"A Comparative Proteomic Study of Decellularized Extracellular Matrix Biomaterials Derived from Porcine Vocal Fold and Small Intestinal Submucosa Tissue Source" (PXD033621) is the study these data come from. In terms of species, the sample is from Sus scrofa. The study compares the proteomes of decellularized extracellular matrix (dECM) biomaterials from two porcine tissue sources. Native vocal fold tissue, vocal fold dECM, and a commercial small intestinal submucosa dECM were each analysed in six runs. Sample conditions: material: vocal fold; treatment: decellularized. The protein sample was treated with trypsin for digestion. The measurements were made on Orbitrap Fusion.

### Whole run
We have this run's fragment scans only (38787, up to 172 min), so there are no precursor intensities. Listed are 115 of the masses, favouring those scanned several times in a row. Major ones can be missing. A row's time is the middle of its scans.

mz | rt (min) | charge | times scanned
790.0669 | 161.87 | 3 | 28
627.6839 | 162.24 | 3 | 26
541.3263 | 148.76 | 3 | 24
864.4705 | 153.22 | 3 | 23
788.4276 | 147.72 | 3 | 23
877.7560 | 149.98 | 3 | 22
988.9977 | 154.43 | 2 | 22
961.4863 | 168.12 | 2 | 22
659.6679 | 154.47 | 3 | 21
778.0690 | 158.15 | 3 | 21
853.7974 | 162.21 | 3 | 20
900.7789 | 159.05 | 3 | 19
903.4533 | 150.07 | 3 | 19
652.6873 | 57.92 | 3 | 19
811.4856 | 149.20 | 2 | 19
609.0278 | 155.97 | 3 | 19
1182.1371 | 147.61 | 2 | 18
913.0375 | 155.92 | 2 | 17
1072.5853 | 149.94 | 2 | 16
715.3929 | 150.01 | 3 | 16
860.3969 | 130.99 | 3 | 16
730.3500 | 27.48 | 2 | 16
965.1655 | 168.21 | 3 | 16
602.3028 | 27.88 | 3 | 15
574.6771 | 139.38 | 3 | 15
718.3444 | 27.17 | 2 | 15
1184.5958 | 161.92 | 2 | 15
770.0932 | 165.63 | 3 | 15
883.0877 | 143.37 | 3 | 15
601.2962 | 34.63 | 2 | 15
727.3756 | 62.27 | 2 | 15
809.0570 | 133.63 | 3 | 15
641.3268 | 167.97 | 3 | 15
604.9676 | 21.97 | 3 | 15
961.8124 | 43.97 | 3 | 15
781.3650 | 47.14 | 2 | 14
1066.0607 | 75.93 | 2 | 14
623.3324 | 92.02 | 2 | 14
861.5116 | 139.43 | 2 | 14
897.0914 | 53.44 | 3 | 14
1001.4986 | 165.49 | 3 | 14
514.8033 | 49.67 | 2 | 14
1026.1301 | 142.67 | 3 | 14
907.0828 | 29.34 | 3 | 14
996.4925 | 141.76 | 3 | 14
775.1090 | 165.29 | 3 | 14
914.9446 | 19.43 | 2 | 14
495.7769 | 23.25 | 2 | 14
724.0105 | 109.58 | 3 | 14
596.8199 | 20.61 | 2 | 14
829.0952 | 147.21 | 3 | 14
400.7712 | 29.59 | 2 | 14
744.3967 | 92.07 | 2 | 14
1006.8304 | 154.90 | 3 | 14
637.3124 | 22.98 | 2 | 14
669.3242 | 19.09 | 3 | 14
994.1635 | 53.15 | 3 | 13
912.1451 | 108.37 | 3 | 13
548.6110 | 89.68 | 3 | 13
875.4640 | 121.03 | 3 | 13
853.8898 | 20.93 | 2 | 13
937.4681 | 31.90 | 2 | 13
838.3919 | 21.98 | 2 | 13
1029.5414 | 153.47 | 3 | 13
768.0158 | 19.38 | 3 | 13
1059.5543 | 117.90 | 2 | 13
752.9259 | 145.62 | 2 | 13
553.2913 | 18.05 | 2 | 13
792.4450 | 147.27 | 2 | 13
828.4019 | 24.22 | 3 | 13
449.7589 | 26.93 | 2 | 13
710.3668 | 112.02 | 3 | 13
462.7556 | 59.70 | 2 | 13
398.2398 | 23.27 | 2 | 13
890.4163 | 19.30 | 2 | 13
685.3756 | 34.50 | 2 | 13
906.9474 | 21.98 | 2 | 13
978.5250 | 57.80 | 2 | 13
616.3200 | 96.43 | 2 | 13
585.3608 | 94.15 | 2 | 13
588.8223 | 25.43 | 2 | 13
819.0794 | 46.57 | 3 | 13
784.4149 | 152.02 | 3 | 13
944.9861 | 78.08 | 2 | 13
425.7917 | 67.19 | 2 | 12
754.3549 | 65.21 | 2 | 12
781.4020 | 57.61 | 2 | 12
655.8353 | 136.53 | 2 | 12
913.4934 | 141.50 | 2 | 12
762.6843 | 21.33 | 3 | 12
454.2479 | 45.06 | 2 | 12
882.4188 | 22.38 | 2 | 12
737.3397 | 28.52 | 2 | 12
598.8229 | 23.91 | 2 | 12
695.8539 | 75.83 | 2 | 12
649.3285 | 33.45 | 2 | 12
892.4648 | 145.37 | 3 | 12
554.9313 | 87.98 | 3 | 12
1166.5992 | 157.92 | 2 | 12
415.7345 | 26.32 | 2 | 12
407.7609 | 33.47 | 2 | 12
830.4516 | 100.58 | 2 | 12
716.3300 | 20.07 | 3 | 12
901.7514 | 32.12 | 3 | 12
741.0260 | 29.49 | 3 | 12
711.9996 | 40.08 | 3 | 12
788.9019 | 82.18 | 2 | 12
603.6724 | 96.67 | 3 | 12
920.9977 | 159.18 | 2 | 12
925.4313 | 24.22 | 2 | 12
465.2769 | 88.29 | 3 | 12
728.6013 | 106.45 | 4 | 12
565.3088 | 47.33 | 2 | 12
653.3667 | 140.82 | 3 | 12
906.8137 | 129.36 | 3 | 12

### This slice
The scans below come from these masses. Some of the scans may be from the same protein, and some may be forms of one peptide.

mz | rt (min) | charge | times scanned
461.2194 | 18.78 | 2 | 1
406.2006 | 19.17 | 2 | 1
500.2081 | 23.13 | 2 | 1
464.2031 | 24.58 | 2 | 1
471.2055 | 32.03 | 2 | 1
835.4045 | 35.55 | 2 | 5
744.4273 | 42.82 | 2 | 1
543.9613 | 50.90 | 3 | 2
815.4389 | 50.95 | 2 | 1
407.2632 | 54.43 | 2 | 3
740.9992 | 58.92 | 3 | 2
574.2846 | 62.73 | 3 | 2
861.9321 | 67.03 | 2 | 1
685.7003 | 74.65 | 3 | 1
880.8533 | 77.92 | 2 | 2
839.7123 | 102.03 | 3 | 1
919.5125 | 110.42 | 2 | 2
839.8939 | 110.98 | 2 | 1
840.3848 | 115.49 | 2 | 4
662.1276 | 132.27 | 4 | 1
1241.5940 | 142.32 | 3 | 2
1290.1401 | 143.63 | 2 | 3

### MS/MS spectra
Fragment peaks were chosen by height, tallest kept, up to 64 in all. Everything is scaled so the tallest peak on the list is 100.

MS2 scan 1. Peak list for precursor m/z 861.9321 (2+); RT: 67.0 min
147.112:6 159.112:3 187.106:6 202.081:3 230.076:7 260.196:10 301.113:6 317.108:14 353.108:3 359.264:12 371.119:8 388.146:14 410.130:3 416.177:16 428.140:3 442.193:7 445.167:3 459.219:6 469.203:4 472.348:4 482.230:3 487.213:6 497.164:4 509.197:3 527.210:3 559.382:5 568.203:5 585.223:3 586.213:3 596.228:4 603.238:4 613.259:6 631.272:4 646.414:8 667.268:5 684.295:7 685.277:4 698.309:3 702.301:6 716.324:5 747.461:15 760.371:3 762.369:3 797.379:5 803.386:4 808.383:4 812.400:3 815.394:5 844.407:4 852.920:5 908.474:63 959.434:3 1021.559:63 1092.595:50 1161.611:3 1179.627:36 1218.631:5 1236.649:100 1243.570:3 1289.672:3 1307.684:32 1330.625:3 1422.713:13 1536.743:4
Matches:
1. VSNDAGSALC[+58.0055]TSSIVIK, probability 99%
From: Titin (A0A480SN35)
Marked peaks: 147.112 y1, 260.196 y2, 359.264 y3, 472.348 y4, 559.382 y5, 646.414 y6, 747.461 y7, 908.474 y8, 1021.559 y9, 1092.595 y10, 1179.627 y11, 1236.649 y12, 1307.684 y13, 1422.713 y14, 1536.743 y15, 812.400 y16^2+, 187.106 b2, 416.177 b4, 487.213 b5, 631.272 b7, 702.301 b8, 815.394 b9, 1161.611 y11-H2O, 1218.631 y12-H2O, 1289.672 y13-H2O, 760.371 y15-NH3^2+, 803.386 y16-H2O^2+, 469.203 b5-H2O, 527.210 b6-NH3, 613.259 b7-H2O, 684.295 b8-H2O, 685.277 b8-NH3, 797.379 b9-H2O, 159.112 a2, 459.219 a5, 852.920 precursor-H2O^2+, 202.081 internal-SN, 230.076 internal-ND, 301.113 internal-NDA, 317.108 internal-SND, 388.146 internal-SNDA

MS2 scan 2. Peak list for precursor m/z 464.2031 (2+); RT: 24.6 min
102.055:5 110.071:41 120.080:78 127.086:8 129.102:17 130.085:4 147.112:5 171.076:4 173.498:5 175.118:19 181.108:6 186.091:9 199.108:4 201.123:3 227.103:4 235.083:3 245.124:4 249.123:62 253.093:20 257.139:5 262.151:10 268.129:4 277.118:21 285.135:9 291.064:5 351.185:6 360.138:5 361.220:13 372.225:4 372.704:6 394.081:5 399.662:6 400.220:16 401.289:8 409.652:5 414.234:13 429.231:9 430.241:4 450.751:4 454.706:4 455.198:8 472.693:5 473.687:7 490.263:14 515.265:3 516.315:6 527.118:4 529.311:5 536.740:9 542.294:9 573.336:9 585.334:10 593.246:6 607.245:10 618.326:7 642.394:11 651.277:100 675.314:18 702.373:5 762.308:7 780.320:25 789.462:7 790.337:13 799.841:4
Matches:
1. FEC[+58.0055]EVSR, probability 90%
From: Titin (A0A480SN35)
Marked peaks: 175.118 y1, 262.151 y2, 361.220 y3, 490.263 y4, 651.277 y5, 780.320 y6, 277.118 b2, 245.124 y2-NH3, 762.308 y6-H2O, 249.123 a2, 291.064 internal-EC[+58.0055], 102.055 immonium E, 120.080 immonium F

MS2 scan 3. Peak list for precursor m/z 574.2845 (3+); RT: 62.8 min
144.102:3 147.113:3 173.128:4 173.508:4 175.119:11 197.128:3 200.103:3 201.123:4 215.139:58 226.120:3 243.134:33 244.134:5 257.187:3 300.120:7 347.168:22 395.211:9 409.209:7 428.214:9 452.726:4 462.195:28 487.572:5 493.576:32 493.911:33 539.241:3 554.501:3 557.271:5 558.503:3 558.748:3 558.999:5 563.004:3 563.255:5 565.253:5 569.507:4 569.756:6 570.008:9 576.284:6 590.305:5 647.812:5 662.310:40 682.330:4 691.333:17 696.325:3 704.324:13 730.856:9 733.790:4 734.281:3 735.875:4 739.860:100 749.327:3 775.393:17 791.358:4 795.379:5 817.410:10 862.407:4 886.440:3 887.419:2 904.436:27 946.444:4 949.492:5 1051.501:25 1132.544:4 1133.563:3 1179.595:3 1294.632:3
Matches:
1. LEPSDKFEISIDGDR, probability 99%
From: Titin (A0A480SN35)
Marked peaks: 175.119 y1, 347.168 y3, 462.195 y4, 662.310 y6, 775.393 y7, 904.436 y8, 452.726 y8^2+, 1051.501 y9, 1179.595 y10, 590.305 y10^2+, 1294.632 y11, 647.812 y11^2+, 691.333 y12^2+, 739.860 y13^2+, 493.576 y13^3+, 243.134 b2, 817.410 b7, 409.209 b7^2+, 946.444 b8, 557.271 y5-H2O, 887.419 y8-NH3, 682.330 y12-H2O^2+, 730.856 y13-H2O^2+, 795.379 y14-H2O^2+, 215.139 a2, 173.128 internal-IS-CO, 201.123 internal-IS, 300.120 internal-PSD, 428.214 internal-PSDK, 704.324 internal-PSDKFE, 493.911 y13^3+ iso1

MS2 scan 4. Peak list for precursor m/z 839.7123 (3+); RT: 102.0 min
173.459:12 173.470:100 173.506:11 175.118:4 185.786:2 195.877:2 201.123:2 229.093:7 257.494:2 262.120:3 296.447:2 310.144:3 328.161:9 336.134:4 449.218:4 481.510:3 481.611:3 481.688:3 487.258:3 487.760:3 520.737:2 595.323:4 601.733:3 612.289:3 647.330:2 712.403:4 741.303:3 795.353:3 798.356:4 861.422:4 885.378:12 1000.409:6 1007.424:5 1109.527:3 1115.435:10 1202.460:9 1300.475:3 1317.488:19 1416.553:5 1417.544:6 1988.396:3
Matches:
1. NNVATLVFNQVDSN[+0.9840]DSGEYIC[+58.0055]R, probability 99%
From: Titin (A0A480SN35)
Marked peaks: 175.118 y1, 336.134 y2, 449.218 y3, 612.289 y4, 798.356 y6, 885.378 y7, 1000.409 y8, 1115.435 y9, 1202.460 y10, 601.733 y10^2+, 1317.488 y11, 1416.553 y12, 229.093 b2, 328.161 b3, 712.403 b7, 1300.475 y11-NH3, 595.323 b6-H2O

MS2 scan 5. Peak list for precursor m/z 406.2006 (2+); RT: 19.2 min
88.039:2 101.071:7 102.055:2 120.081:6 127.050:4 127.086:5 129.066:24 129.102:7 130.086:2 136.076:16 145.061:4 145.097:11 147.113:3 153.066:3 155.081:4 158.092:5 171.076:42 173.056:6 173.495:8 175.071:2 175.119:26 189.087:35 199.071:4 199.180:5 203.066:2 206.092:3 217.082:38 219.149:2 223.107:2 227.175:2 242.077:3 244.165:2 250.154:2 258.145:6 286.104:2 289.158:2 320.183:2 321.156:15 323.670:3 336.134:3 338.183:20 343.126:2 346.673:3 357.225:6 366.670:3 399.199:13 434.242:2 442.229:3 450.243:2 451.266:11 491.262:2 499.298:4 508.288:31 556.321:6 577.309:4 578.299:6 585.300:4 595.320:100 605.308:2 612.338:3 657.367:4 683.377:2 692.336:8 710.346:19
Matches:
1. TDSGLYR, probability 99%
From: Titin (A0A480SN35)
Marked peaks: 175.119 y1, 338.183 y2, 451.266 y3, 508.288 y4, 595.320 y5, 710.346 y6, 217.082 b2, 158.092 y1-NH3, 321.156 y2-NH3, 434.242 y3-NH3, 491.262 y4-NH3, 577.309 y5-H2O, 578.299 y5-NH3, 289.158 y5-H2O^2+, 692.336 y6-H2O, 346.673 y6-H2O^2+, 199.071 b2-H2O, 286.104 b3-H2O, 343.126 b4-H2O, 189.087 a2, 127.050 internal-SG-H2O, 145.061 internal-SG, 175.071 internal-DS-CO, 203.066 internal-DS, 258.145 internal-SGL, 88.039 immonium D, 136.076 immonium Y

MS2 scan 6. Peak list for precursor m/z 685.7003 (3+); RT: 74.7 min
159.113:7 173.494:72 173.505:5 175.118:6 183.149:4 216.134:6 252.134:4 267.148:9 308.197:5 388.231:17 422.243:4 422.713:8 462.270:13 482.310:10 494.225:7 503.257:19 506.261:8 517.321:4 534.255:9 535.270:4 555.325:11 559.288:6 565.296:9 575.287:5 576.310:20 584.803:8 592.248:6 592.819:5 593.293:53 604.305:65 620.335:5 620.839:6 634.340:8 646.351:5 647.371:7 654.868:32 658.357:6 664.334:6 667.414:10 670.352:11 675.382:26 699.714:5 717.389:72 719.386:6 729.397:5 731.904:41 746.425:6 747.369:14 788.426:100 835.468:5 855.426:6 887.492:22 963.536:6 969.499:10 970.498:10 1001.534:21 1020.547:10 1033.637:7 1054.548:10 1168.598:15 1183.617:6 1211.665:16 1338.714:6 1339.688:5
Matches:
1. SKYDVPGPPLNVAITDVNR, probability 99%
From: Titin (A0A480SN35)
Marked peaks: 175.118 y1, 388.231 y3, 503.257 y4, 252.134 y4^2+, 604.305 y5, 717.389 y6, 788.426 y7, 887.492 y8, 1001.534 y9, 1211.665 y11, 654.868 y12^2+, 731.904 y14^2+, 216.134 b2, 494.225 b4, 593.293 b5, 747.369 b7, 422.713 b8^2+, 1054.548 b10, 1168.598 b11, 584.803 b11^2+, 634.340 b12^2+, 1338.714 b13, 646.351 y12-NH3^2+, 575.287 b5-H2O, 565.296 a5, 308.197 internal-PPL, 462.270 internal-PGPPL, 506.261 internal-KYDV, 576.310 internal-PGPPLN

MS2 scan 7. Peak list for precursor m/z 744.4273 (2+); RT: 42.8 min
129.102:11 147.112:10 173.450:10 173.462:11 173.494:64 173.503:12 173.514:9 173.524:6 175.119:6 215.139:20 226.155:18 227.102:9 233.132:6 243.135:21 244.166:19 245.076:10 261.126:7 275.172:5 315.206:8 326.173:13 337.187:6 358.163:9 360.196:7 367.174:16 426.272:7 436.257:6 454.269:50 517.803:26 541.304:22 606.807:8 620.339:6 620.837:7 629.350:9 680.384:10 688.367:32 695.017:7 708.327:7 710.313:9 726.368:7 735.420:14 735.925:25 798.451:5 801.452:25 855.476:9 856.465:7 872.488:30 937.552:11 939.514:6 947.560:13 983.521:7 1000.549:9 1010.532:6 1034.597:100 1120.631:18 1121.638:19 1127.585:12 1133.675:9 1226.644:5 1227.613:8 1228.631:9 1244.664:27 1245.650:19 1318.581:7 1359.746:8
Matches:
1. KPEVPPVTVPEAPK, probability 99%
From: Titin (A0A480SN35)
Marked peaks: 147.112 y1, 244.166 y2, 315.206 y3, 541.304 y5, 937.552 y9, 1034.597 y10, 517.803 y10^2+, 1133.675 y11, 1359.746 y13, 680.384 y13^2+, 226.155 b2, 454.269 b4, 947.560 b9, 1244.664 b12, 129.102 y1-H2O, 1245.650 y12-NH3, 337.187 b3-H2O, 436.257 b4-H2O, 426.272 a4, 735.420 precursor-H2O^2+, 735.925 precursor-NH3^2+, 227.102 internal-PE, 326.173 internal-PEV

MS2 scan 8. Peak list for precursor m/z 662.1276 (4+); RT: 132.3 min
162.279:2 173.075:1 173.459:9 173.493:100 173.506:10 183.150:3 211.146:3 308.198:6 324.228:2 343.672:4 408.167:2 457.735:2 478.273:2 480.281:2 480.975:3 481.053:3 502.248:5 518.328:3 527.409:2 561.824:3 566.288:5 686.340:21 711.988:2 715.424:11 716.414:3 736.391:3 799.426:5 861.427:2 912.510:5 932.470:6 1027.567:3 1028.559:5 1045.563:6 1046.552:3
Matches:
1. AVPPEEIPPTAIPPIPLLLPSPEEK at M+1, probability 90%
From: Titin (A0A480SN35)
Marked peaks: 502.248 y4, 686.340 y6, 343.672 y6^2+, 799.426 y7, 912.510 y8, 561.824 y10^2+, 715.424 y13^2+, 736.391 b7, 308.198 internal-IPP, 324.228 internal-IPL, 480.281 internal-PPTAI, 566.288 internal-PPEEI

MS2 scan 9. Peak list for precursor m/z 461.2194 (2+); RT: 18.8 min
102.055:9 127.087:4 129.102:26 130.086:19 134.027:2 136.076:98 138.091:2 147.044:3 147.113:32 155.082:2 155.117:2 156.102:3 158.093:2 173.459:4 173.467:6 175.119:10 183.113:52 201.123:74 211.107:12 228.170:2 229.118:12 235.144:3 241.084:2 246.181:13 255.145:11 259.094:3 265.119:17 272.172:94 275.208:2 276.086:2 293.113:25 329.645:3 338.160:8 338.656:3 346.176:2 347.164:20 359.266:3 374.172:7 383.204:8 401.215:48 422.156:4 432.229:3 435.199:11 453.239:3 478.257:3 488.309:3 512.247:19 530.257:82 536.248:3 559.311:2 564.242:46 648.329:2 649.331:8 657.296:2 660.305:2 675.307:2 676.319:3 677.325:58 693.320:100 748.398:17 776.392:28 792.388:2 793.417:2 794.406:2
Matches:
1. EVYEEPR, probability 99%
From: Titin (A0A480SN35)
Marked peaks: 175.119 y1, 272.172 y2, 401.215 y3, 530.257 y4, 693.320 y5, 347.164 y5^2+, 792.388 y6, 229.118 b2, 158.093 y1-NH3, 255.145 y2-NH3, 383.204 y3-H2O, 512.247 y4-H2O, 675.307 y5-H2O, 338.160 y5-H2O^2+, 211.107 b2-H2O, 374.172 b3-H2O, 102.055 a1, 201.123 a2, 241.084 internal-EE-H2O, 259.094 internal-EE, 265.119 internal-YE-CO, 293.113 internal-YE, 422.156 internal-YEE, 136.076 immonium Y
Probably mixed in: RYDEIVK (2+, m/z 461.75): 147.113 y1, 246.181 y2, 359.266 y3, 435.199 b3, 488.309 y4, 564.242 b4, 677.325 b5, 776.392 b6

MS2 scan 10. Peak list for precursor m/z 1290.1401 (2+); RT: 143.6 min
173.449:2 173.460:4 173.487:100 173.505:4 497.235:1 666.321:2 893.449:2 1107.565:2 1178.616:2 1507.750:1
Matches:
1. DGPNIQTSFLDNVATLNIFQTDR, probability 60%
From: Titin (A0A480SN35), if the peptide is right
Marked peaks: 666.321 y5, 893.449 y7, 1178.616 y10, 497.235 b5

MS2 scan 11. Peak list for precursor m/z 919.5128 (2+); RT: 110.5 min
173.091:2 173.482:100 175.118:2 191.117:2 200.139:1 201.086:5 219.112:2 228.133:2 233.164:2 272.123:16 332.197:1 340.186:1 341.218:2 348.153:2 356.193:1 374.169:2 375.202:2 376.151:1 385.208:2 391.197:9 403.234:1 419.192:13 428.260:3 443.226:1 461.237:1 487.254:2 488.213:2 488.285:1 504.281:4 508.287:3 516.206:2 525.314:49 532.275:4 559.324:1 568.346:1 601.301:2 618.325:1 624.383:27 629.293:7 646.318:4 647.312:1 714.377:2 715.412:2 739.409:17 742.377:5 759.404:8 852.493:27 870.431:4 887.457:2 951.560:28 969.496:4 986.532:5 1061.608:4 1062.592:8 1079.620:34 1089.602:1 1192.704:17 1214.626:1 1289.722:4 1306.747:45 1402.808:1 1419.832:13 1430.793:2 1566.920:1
Matches:
1. AEAFINLQVIDVPGPVR, probability 99%
From: Titin (A0A480SN35)
Marked peaks: 175.118 y1, 428.260 y4, 525.314 y5, 624.383 y6, 739.409 y7, 852.493 y8, 951.560 y9, 1079.620 y10, 1192.704 y11, 1306.747 y12, 1419.832 y13, 201.086 b2, 272.123 b3, 419.192 b4, 532.275 b5, 646.318 b6, 759.404 b7, 887.457 b8, 986.532 b9, 508.287 y5-NH3, 1061.608 y10-H2O, 1062.592 y10-NH3, 1289.722 y12-NH3, 1402.808 y13-NH3, 629.293 b6-NH3, 742.377 b7-NH3, 870.431 b8-NH3, 969.496 b9-NH3, 173.091 a2, 391.197 a4, 504.281 a5, 618.325 a6, 191.117 internal-AF-CO, 200.139 internal-IN-CO, 219.112 internal-AF, 228.133 internal-IN, 332.197 internal-AFI, 341.218 internal-INL, 348.153 internal-EAF, 356.193 internal-NLQ, 375.202 internal-FIN, 461.237 internal-EAFI, 488.285 internal-FINL

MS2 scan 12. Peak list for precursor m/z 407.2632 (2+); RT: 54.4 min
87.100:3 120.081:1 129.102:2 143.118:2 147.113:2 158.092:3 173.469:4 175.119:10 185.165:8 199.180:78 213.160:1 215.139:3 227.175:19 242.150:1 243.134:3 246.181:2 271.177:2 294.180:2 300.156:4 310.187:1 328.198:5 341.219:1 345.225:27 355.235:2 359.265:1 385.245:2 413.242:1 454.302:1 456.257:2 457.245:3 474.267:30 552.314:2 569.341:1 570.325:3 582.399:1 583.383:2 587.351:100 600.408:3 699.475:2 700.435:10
Matches:
1. LIIEGIR, probability 98%
From: Titin (A0A480SN35)
Marked peaks: 175.119 y1, 345.225 y3, 474.267 y4, 587.351 y5, 294.180 y5^2+, 700.435 y6, 227.175 b2, 158.092 y1-NH3, 271.177 y2-NH3, 328.198 y3-NH3, 456.257 y4-H2O, 457.245 y4-NH3, 569.341 y5-H2O, 570.325 y5-NH3, 199.180 a2, 215.139 internal-IE-CO, 243.134 internal-IE, 300.156 internal-IEG, 413.242 internal-IIEG

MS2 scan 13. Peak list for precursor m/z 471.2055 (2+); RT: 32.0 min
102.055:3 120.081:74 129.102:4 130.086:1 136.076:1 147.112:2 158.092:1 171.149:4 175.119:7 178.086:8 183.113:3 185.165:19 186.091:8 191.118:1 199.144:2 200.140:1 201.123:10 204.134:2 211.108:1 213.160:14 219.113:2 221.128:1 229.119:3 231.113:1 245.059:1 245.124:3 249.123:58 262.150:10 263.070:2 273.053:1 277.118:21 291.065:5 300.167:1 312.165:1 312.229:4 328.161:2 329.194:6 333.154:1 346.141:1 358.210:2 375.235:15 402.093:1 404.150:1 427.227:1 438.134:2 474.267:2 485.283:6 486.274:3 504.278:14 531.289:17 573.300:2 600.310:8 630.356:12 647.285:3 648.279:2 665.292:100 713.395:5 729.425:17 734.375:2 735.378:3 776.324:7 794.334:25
Matches:
1. FEC[+58.0055]EISR, probability 99%
From: Titin (A0A480SN35)
Marked peaks: 175.119 y1, 262.150 y2, 375.235 y3, 504.278 y4, 665.292 y5, 333.154 y5^2+, 794.334 y6, 277.118 b2, 438.134 b3, 158.092 y1-NH3, 245.124 y2-NH3, 358.210 y3-NH3, 647.285 y5-H2O, 776.324 y6-H2O, 249.123 a2, 183.113 internal-IS-H2O, 201.123 internal-IS, 263.070 internal-EC[+58.0055]-CO, 273.053 internal-EC[+58.0055]-H2O, 291.065 internal-EC[+58.0055], 404.150 internal-C[+58.0055]EI, 102.055 immonium E, 120.081 immonium F
Probably mixed in: EVIDGVPGR (2+, m/z 471.26): 229.119 b2, 329.194 y3, 485.283 y5, 600.310 y6, 713.395 y7

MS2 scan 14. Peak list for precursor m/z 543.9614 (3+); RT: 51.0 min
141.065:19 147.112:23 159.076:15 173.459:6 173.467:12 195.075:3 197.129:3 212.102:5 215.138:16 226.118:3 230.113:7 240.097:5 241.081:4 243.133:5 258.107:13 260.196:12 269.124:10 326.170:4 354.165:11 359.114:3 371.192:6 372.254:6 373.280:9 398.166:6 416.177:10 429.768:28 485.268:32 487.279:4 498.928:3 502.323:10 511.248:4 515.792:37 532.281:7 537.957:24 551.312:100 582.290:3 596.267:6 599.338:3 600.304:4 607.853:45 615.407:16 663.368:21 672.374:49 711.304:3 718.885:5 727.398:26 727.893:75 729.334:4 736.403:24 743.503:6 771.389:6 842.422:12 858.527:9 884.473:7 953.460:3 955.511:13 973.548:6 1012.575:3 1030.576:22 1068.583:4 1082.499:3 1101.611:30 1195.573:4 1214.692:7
Matches:
1. GTQEIAGDDKIELIK, probability 99%
From: Titin (A0A480SN35)
Marked peaks: 147.112 y1, 260.196 y2, 373.280 y3, 502.323 y4, 615.407 y5, 743.503 y6, 372.254 y6^2+, 858.527 y7, 429.768 y7^2+, 973.548 y8, 487.279 y8^2+, 1030.576 y9, 515.792 y9^2+, 1101.611 y10, 551.312 y10^2+, 1214.692 y11, 607.853 y11^2+, 672.374 y12^2+, 736.403 y13^2+, 159.076 b2, 416.177 b4, 600.304 b6, 1012.575 y9-H2O, 599.338 y11-NH3^2+, 663.368 y12-H2O^2+, 727.398 y13-H2O^2+, 727.893 y13-NH3^2+, 141.065 b2-H2O, 269.124 b3-H2O, 398.166 b4-H2O, 511.248 b5-H2O, 582.290 b6-H2O, 537.957 precursor-H2O^3+, 212.102 internal-TQ-H2O, 215.138 internal-EI-CO, 230.113 internal-TQ, 240.097 internal-QE-H2O, 243.133 internal-EI, 258.107 internal-QE, 371.192 internal-QEI

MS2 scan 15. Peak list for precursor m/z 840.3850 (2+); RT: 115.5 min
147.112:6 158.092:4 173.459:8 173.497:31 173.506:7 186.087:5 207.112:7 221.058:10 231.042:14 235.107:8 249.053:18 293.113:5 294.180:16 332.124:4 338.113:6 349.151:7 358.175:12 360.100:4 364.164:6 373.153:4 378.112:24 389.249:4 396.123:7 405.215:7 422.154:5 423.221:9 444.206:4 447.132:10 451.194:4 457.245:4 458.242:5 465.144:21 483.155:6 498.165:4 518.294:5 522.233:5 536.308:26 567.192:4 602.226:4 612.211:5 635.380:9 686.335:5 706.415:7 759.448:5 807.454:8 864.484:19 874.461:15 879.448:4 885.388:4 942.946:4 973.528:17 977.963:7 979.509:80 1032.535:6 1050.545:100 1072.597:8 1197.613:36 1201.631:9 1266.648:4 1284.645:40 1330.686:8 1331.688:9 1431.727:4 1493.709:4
Matches:
1. C[+58.0055]SFSFAN[+0.9840]GTAVLEFK, probability 99%
From: Titin (A0A480SN35)
Marked peaks: 147.112 y1, 294.180 y2, 423.221 y3, 536.308 y4, 635.380 y5, 706.415 y6, 807.454 y7, 864.484 y8, 979.509 y9, 1050.545 y10, 1197.613 y11, 1284.645 y12, 1431.727 y13, 249.053 b2, 396.123 b3, 483.155 b4, 405.215 y3-H2O, 518.294 y4-H2O, 1032.535 y10-H2O, 1266.648 y12-H2O, 231.042 b2-H2O, 378.112 b3-H2O, 465.144 b4-H2O, 612.211 b5-H2O, 221.058 a2, 207.112 internal-SF-CO, 235.107 internal-SF

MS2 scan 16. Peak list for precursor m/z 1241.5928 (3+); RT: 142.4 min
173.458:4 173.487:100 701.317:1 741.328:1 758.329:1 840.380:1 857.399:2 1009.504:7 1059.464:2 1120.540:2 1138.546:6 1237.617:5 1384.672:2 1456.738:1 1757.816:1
Matches:
1. VSAENEAGVSDPSEILGPLTADDAFVEPTMDLSAFK, probability 60%
From: Titin (A0A480SN35), if the peptide is right
Marked peaks: 1009.504 y9, 1138.546 y10, 1237.617 y11, 1384.672 y12, 701.317 b7, 758.329 b8, 857.399 b9, 1059.464 b11, 1120.540 y10-H2O, 840.380 b9-NH3

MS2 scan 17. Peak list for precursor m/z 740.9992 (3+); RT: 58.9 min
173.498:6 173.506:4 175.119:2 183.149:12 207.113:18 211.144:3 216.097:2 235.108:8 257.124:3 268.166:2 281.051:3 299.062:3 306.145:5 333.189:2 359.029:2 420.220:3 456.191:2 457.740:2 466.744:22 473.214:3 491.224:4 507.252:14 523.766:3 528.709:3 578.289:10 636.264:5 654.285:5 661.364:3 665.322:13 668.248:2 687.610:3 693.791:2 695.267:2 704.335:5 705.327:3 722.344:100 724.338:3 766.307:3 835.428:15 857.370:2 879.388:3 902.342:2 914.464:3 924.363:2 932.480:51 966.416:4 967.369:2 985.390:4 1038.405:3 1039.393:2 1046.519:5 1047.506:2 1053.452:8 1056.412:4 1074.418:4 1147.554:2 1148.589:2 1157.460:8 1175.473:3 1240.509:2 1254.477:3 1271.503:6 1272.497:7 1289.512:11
Matches:
1. SFAGQYSC[+58.0055]TATNPIGSASSSAR, probability 99%
From: Titin (A0A480SN35)
Marked peaks: 175.119 y1, 333.189 y3, 420.220 y4, 507.252 y5, 578.289 y6, 665.322 y7, 722.344 y8, 835.428 y9, 932.480 y10, 466.744 y10^2+, 1046.519 y11, 523.766 y11^2+, 235.108 b2, 306.145 b3, 491.224 b5, 654.285 b6, 902.342 b8, 1074.418 b10, 1175.473 b11, 1289.512 b12, 704.335 y8-H2O, 914.464 y10-H2O, 457.740 y10-H2O^2+, 857.370 y17-NH3^2+, 473.214 b5-H2O, 1056.412 b10-H2O, 1157.460 b11-H2O, 1271.503 b12-H2O, 207.113 a2, 183.149 internal-PI-CO, 211.144 internal-PI, 216.097 internal-TN, 257.124 internal-AGQ, 268.166 internal-PIG, 1272.497 b12-H2O iso1

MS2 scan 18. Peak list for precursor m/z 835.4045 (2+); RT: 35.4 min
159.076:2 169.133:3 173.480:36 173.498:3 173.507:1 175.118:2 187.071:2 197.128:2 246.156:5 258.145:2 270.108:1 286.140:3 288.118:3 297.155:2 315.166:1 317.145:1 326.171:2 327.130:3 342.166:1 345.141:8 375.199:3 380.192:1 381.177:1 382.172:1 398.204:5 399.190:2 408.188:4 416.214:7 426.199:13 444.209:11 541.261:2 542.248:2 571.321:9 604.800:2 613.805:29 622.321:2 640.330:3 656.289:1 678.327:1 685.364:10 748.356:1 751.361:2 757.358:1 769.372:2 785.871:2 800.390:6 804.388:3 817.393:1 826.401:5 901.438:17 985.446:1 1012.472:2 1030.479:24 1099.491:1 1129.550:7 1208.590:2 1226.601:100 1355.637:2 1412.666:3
Matches:
1. VGTGEPVETDNPVEAR, probability 99%
From: Titin (A0A480SN35)
Marked peaks: 175.118 y1, 246.156 y2, 375.199 y3, 571.321 y5, 685.364 y6, 800.390 y7, 901.438 y8, 1030.479 y9, 1129.550 y10, 1226.601 y11, 613.805 y11^2+, 1355.637 y12, 678.327 y12^2+, 1412.666 y13, 757.358 y14^2+, 785.871 y15^2+, 258.145 b3, 315.166 b4, 444.209 b5, 541.261 b6, 640.330 b7, 769.372 b8, 985.446 b10, 1099.491 b11, 1012.472 y9-H2O, 1208.590 y11-H2O, 604.800 y11-H2O^2+, 748.356 y14-H2O^2+, 297.155 b4-H2O, 426.199 b5-H2O, 622.321 b7-H2O, 751.361 b8-H2O, 416.214 a5, 826.401 precursor-H2O^2+, 159.076 internal-GT, 169.133 internal-PV-CO, 187.071 internal-GE, 197.128 internal-PV, 270.108 internal-TGE-H2O, 288.118 internal-TGE, 326.171 internal-EPV, 327.130 internal-DNP, 345.141 internal-GTGE, 542.248 internal-PVETD, 656.289 internal-PVETDN

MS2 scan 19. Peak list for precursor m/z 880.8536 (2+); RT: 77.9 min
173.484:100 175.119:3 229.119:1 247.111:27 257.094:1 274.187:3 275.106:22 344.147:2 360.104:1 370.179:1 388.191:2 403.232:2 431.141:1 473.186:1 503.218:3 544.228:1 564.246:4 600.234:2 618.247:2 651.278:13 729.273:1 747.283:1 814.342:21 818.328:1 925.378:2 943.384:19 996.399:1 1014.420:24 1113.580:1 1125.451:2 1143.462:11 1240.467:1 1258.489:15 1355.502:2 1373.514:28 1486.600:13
Matches:
1. C[+58.0055]LLDDEAEYSC[+58.0055]EVR, probability 99%
From: Titin (A0A480SN35)
Marked peaks: 175.119 y1, 274.187 y2, 403.232 y3, 564.246 y4, 651.278 y5, 814.342 y6, 943.384 y7, 1014.420 y8, 1143.462 y9, 1258.489 y10, 1373.514 y11, 1486.600 y12, 275.106 b2, 388.191 b3, 503.218 b4, 618.247 b5, 747.283 b6, 818.328 b7, 925.378 y7-H2O, 1125.451 y9-H2O, 1355.502 y11-H2O, 257.094 b2-H2O, 370.179 b3-H2O, 600.234 b5-H2O, 729.273 b6-H2O, 247.111 a2, 229.119 internal-LD, 344.147 internal-LDD, 360.104 internal-DDE, 431.141 internal-DDEA, 473.186 internal-LDDE

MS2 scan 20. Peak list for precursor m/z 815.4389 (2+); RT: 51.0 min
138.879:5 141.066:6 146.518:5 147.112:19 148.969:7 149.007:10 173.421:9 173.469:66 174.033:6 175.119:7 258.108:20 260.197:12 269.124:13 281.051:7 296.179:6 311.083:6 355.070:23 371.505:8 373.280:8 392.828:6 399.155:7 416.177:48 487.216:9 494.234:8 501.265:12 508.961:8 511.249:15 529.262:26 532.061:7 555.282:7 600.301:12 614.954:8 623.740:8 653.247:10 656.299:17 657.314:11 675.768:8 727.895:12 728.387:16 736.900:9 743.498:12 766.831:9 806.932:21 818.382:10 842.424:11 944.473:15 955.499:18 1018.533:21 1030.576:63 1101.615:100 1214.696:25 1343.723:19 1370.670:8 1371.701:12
The same neutral mass as scan 14, at another charge and at about the same time. Shared peaks include scan 14's b6, y1, y2, y3, y6, y9, y10 and y11.
Matches:
1. GTQEIAGDDKIELIK, probability 99%
From: Titin (A0A480SN35)
Marked peaks: 147.112 y1, 260.197 y2, 373.280 y3, 743.498 y6, 1030.576 y9, 1101.615 y10, 1214.696 y11, 1343.723 y12, 416.177 b4, 529.262 b5, 600.301 b6, 657.314 b7, 1370.670 b13, 727.895 y13-NH3^2+, 141.066 b2-H2O, 269.124 b3-H2O, 399.155 b4-NH3, 511.249 b5-H2O, 501.265 a5, 806.932 precursor-NH3^2+, 258.108 internal-QE

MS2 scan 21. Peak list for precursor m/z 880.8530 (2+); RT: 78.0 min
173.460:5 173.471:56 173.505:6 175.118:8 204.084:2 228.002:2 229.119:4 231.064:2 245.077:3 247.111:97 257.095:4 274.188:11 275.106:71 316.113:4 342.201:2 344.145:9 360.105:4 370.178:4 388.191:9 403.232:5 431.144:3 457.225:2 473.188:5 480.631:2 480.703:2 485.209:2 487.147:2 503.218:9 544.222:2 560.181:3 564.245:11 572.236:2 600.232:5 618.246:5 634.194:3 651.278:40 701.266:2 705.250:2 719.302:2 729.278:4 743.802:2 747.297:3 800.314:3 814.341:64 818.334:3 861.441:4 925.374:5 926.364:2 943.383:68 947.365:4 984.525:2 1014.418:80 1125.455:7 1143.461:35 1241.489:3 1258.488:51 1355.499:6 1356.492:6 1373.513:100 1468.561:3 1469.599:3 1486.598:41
Same precursor as scan 19 and at about the same time. Recurring here: scan 19's y5, y6, y7, y8, y9, y10, y11 and y12.
Matches:
1. C[+58.0055]LLDDEAEYSC[+58.0055]EVR, probability 99%
From: Titin (A0A480SN35)
Marked peaks: 175.118 y1, 274.188 y2, 403.232 y3, 564.245 y4, 651.278 y5, 814.341 y6, 943.383 y7, 1014.418 y8, 1143.461 y9, 572.236 y9^2+, 1258.488 y10, 1373.513 y11, 1486.598 y12, 743.802 y12^2+, 275.106 b2, 388.191 b3, 503.218 b4, 618.246 b5, 818.334 b7, 947.365 b8, 925.374 y7-H2O, 926.364 y7-NH3, 1125.455 y9-H2O, 1355.499 y11-H2O, 1356.492 y11-NH3, 257.095 b2-H2O, 370.178 b3-H2O, 485.209 b4-H2O, 600.232 b5-H2O, 729.278 b6-H2O, 800.314 b7-H2O, 247.111 a2, 229.119 internal-LD, 245.077 internal-DE, 316.113 internal-DEA, 342.201 internal-LLD, 344.145 internal-LDD, 360.105 internal-DDE, 431.144 internal-DDEA, 473.188 internal-LDDE

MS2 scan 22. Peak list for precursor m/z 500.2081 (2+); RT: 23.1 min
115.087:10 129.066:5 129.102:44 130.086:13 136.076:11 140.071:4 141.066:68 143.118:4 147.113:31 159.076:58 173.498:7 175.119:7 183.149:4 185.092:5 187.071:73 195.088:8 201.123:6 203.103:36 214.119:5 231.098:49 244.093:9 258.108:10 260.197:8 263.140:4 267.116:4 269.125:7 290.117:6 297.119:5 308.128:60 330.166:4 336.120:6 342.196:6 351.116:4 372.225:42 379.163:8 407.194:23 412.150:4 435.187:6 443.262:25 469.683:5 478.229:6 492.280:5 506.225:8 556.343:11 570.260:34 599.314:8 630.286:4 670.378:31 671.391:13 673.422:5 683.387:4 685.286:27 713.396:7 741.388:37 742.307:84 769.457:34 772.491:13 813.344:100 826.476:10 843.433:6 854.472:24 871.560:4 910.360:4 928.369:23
Matches:
1. ADAGDYVC[+58.0055]K, probability 99%
From: Titin (A0A480SN35)
Marked peaks: 147.113 y1, 308.128 y2, 407.194 y3, 570.260 y4, 685.286 y5, 742.307 y6, 813.344 y7, 928.369 y8, 187.071 b2, 258.108 b3, 129.102 y1-H2O, 130.086 y1-NH3, 290.117 y2-H2O, 910.360 y8-H2O, 297.119 b4-H2O, 412.150 b5-H2O, 159.076 a2, 129.066 internal-AG, 244.093 internal-DAG, 263.140 internal-YV, 336.120 internal-GDY, 435.187 internal-GDYV, 136.076 immonium Y
Probably mixed in: TEVNIAPGAK (2+, m/z 500.28): 231.098 b2, 330.166 b3, 372.225 y4, 443.262 y5, 556.343 y6, 769.457 y8

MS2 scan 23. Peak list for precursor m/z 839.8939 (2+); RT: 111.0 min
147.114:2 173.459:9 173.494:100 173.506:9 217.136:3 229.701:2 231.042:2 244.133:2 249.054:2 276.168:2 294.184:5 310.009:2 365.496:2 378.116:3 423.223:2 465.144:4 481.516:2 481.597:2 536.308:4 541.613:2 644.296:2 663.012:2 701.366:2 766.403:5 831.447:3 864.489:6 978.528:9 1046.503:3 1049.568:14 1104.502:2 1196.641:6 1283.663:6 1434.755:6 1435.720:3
Against scan 15, the neutral mass is about 0.98 Da lighter. The peaks in common include scan 15's b2, y1, y2, y3, y4 and y8. Moved by the same mass: that scan's y9 to 978.528, y10 to 1049.568, y11 to 1196.641, y12 to 1283.663.
Matches:
1. C[+58.0055]SFSFANGTAVLEFK, probability 99%
From: Titin (A0A480SN35)
Marked peaks: 147.114 y1, 294.184 y2, 423.223 y3, 536.308 y4, 864.489 y8, 978.528 y9, 1049.568 y10, 1196.641 y11, 1283.663 y12, 249.054 b2, 231.042 b2-H2O, 378.116 b3-H2O, 465.144 b4-H2O

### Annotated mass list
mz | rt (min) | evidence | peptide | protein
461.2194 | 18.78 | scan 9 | EVYEEPR | Titin (A0A480SN35)
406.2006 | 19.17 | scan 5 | TDSGLYR | Titin (A0A480SN35)
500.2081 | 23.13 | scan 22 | ADAGDYVC[+58.0055]K | Titin (A0A480SN35)
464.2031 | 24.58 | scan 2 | FEC[+58.0055]EVSR | Titin (A0A480SN35)
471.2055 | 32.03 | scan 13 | FEC[+58.0055]EISR | Titin (A0A480SN35)
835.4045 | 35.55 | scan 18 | VGTGEPVETDNPVEAR | Titin (A0A480SN35)
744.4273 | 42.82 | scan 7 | KPEVPPVTVPEAPK | Titin (A0A480SN35)
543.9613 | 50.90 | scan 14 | GTQEIAGDDKIELIK | Titin (A0A480SN35)
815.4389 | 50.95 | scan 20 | GTQEIAGDDKIELIK | Titin (A0A480SN35)
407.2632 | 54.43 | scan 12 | LIIEGIR | Titin (A0A480SN35)
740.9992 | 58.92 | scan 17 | SFAGQYSC[+58.0055]TATNPIGSASSSAR | Titin (A0A480SN35)
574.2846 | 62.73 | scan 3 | LEPSDKFEISIDGDR | Titin (A0A480SN35)
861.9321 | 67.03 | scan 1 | VSNDAGSALC[+58.0055]TSSIVIK | Titin (A0A480SN35)
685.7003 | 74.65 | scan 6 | SKYDVPGPPLNVAITDVNR | Titin (A0A480SN35)
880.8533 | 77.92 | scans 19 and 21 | C[+58.0055]LLDDEAEYSC[+58.0055]EVR | Titin (A0A480SN35)
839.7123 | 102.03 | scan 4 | NNVATLVFNQVDSN[+0.9840]DSGEYIC[+58.0055]R | Titin (A0A480SN35)
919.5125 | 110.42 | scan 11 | AEAFINLQVIDVPGPVR | Titin (A0A480SN35)
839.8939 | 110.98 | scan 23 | C[+58.0055]SFSFANGTAVLEFK | Titin (A0A480SN35)
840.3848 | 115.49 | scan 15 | C[+58.0055]SFSFAN[+0.9840]GTAVLEFK | Titin (A0A480SN35)
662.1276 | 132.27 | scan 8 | AVPPEEIPPTAIPPIPLLLPSPEEK at M+1 | Titin (A0A480SN35)
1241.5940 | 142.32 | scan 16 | VSAENEAGVSDPSEILGPLTADDAFVEPTMDLSAFK (uncertain) | Titin (A0A480SN35), if the peptide is right
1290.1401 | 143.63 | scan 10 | DGPNIQTSFLDNVATLNIFQTDR (uncertain) | Titin (A0A480SN35), if the peptide is right

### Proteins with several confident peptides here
- Scans 1, 2, 3, 4, 5, 6, 7, 8, 9, 11, 12, 13, 14, 15, 17, 18, 19, 20, 21, 22 and 23: 18 peptides of Titin (A0A480SN35). These scans cover residues 3480-3501, 3589-3610, 3791-3807, 3859-3873, 3878-3886, 3987-3993, 4164-4178, 4418-4442, 4623-4629, 5430-5443, 6634-6640, 6650-6664, 6697-6703, 7168-7174, 7210-7223, 7853-7869 and 7945-7979 of its 28113 residues. Scans 10 and 16 may belong here too.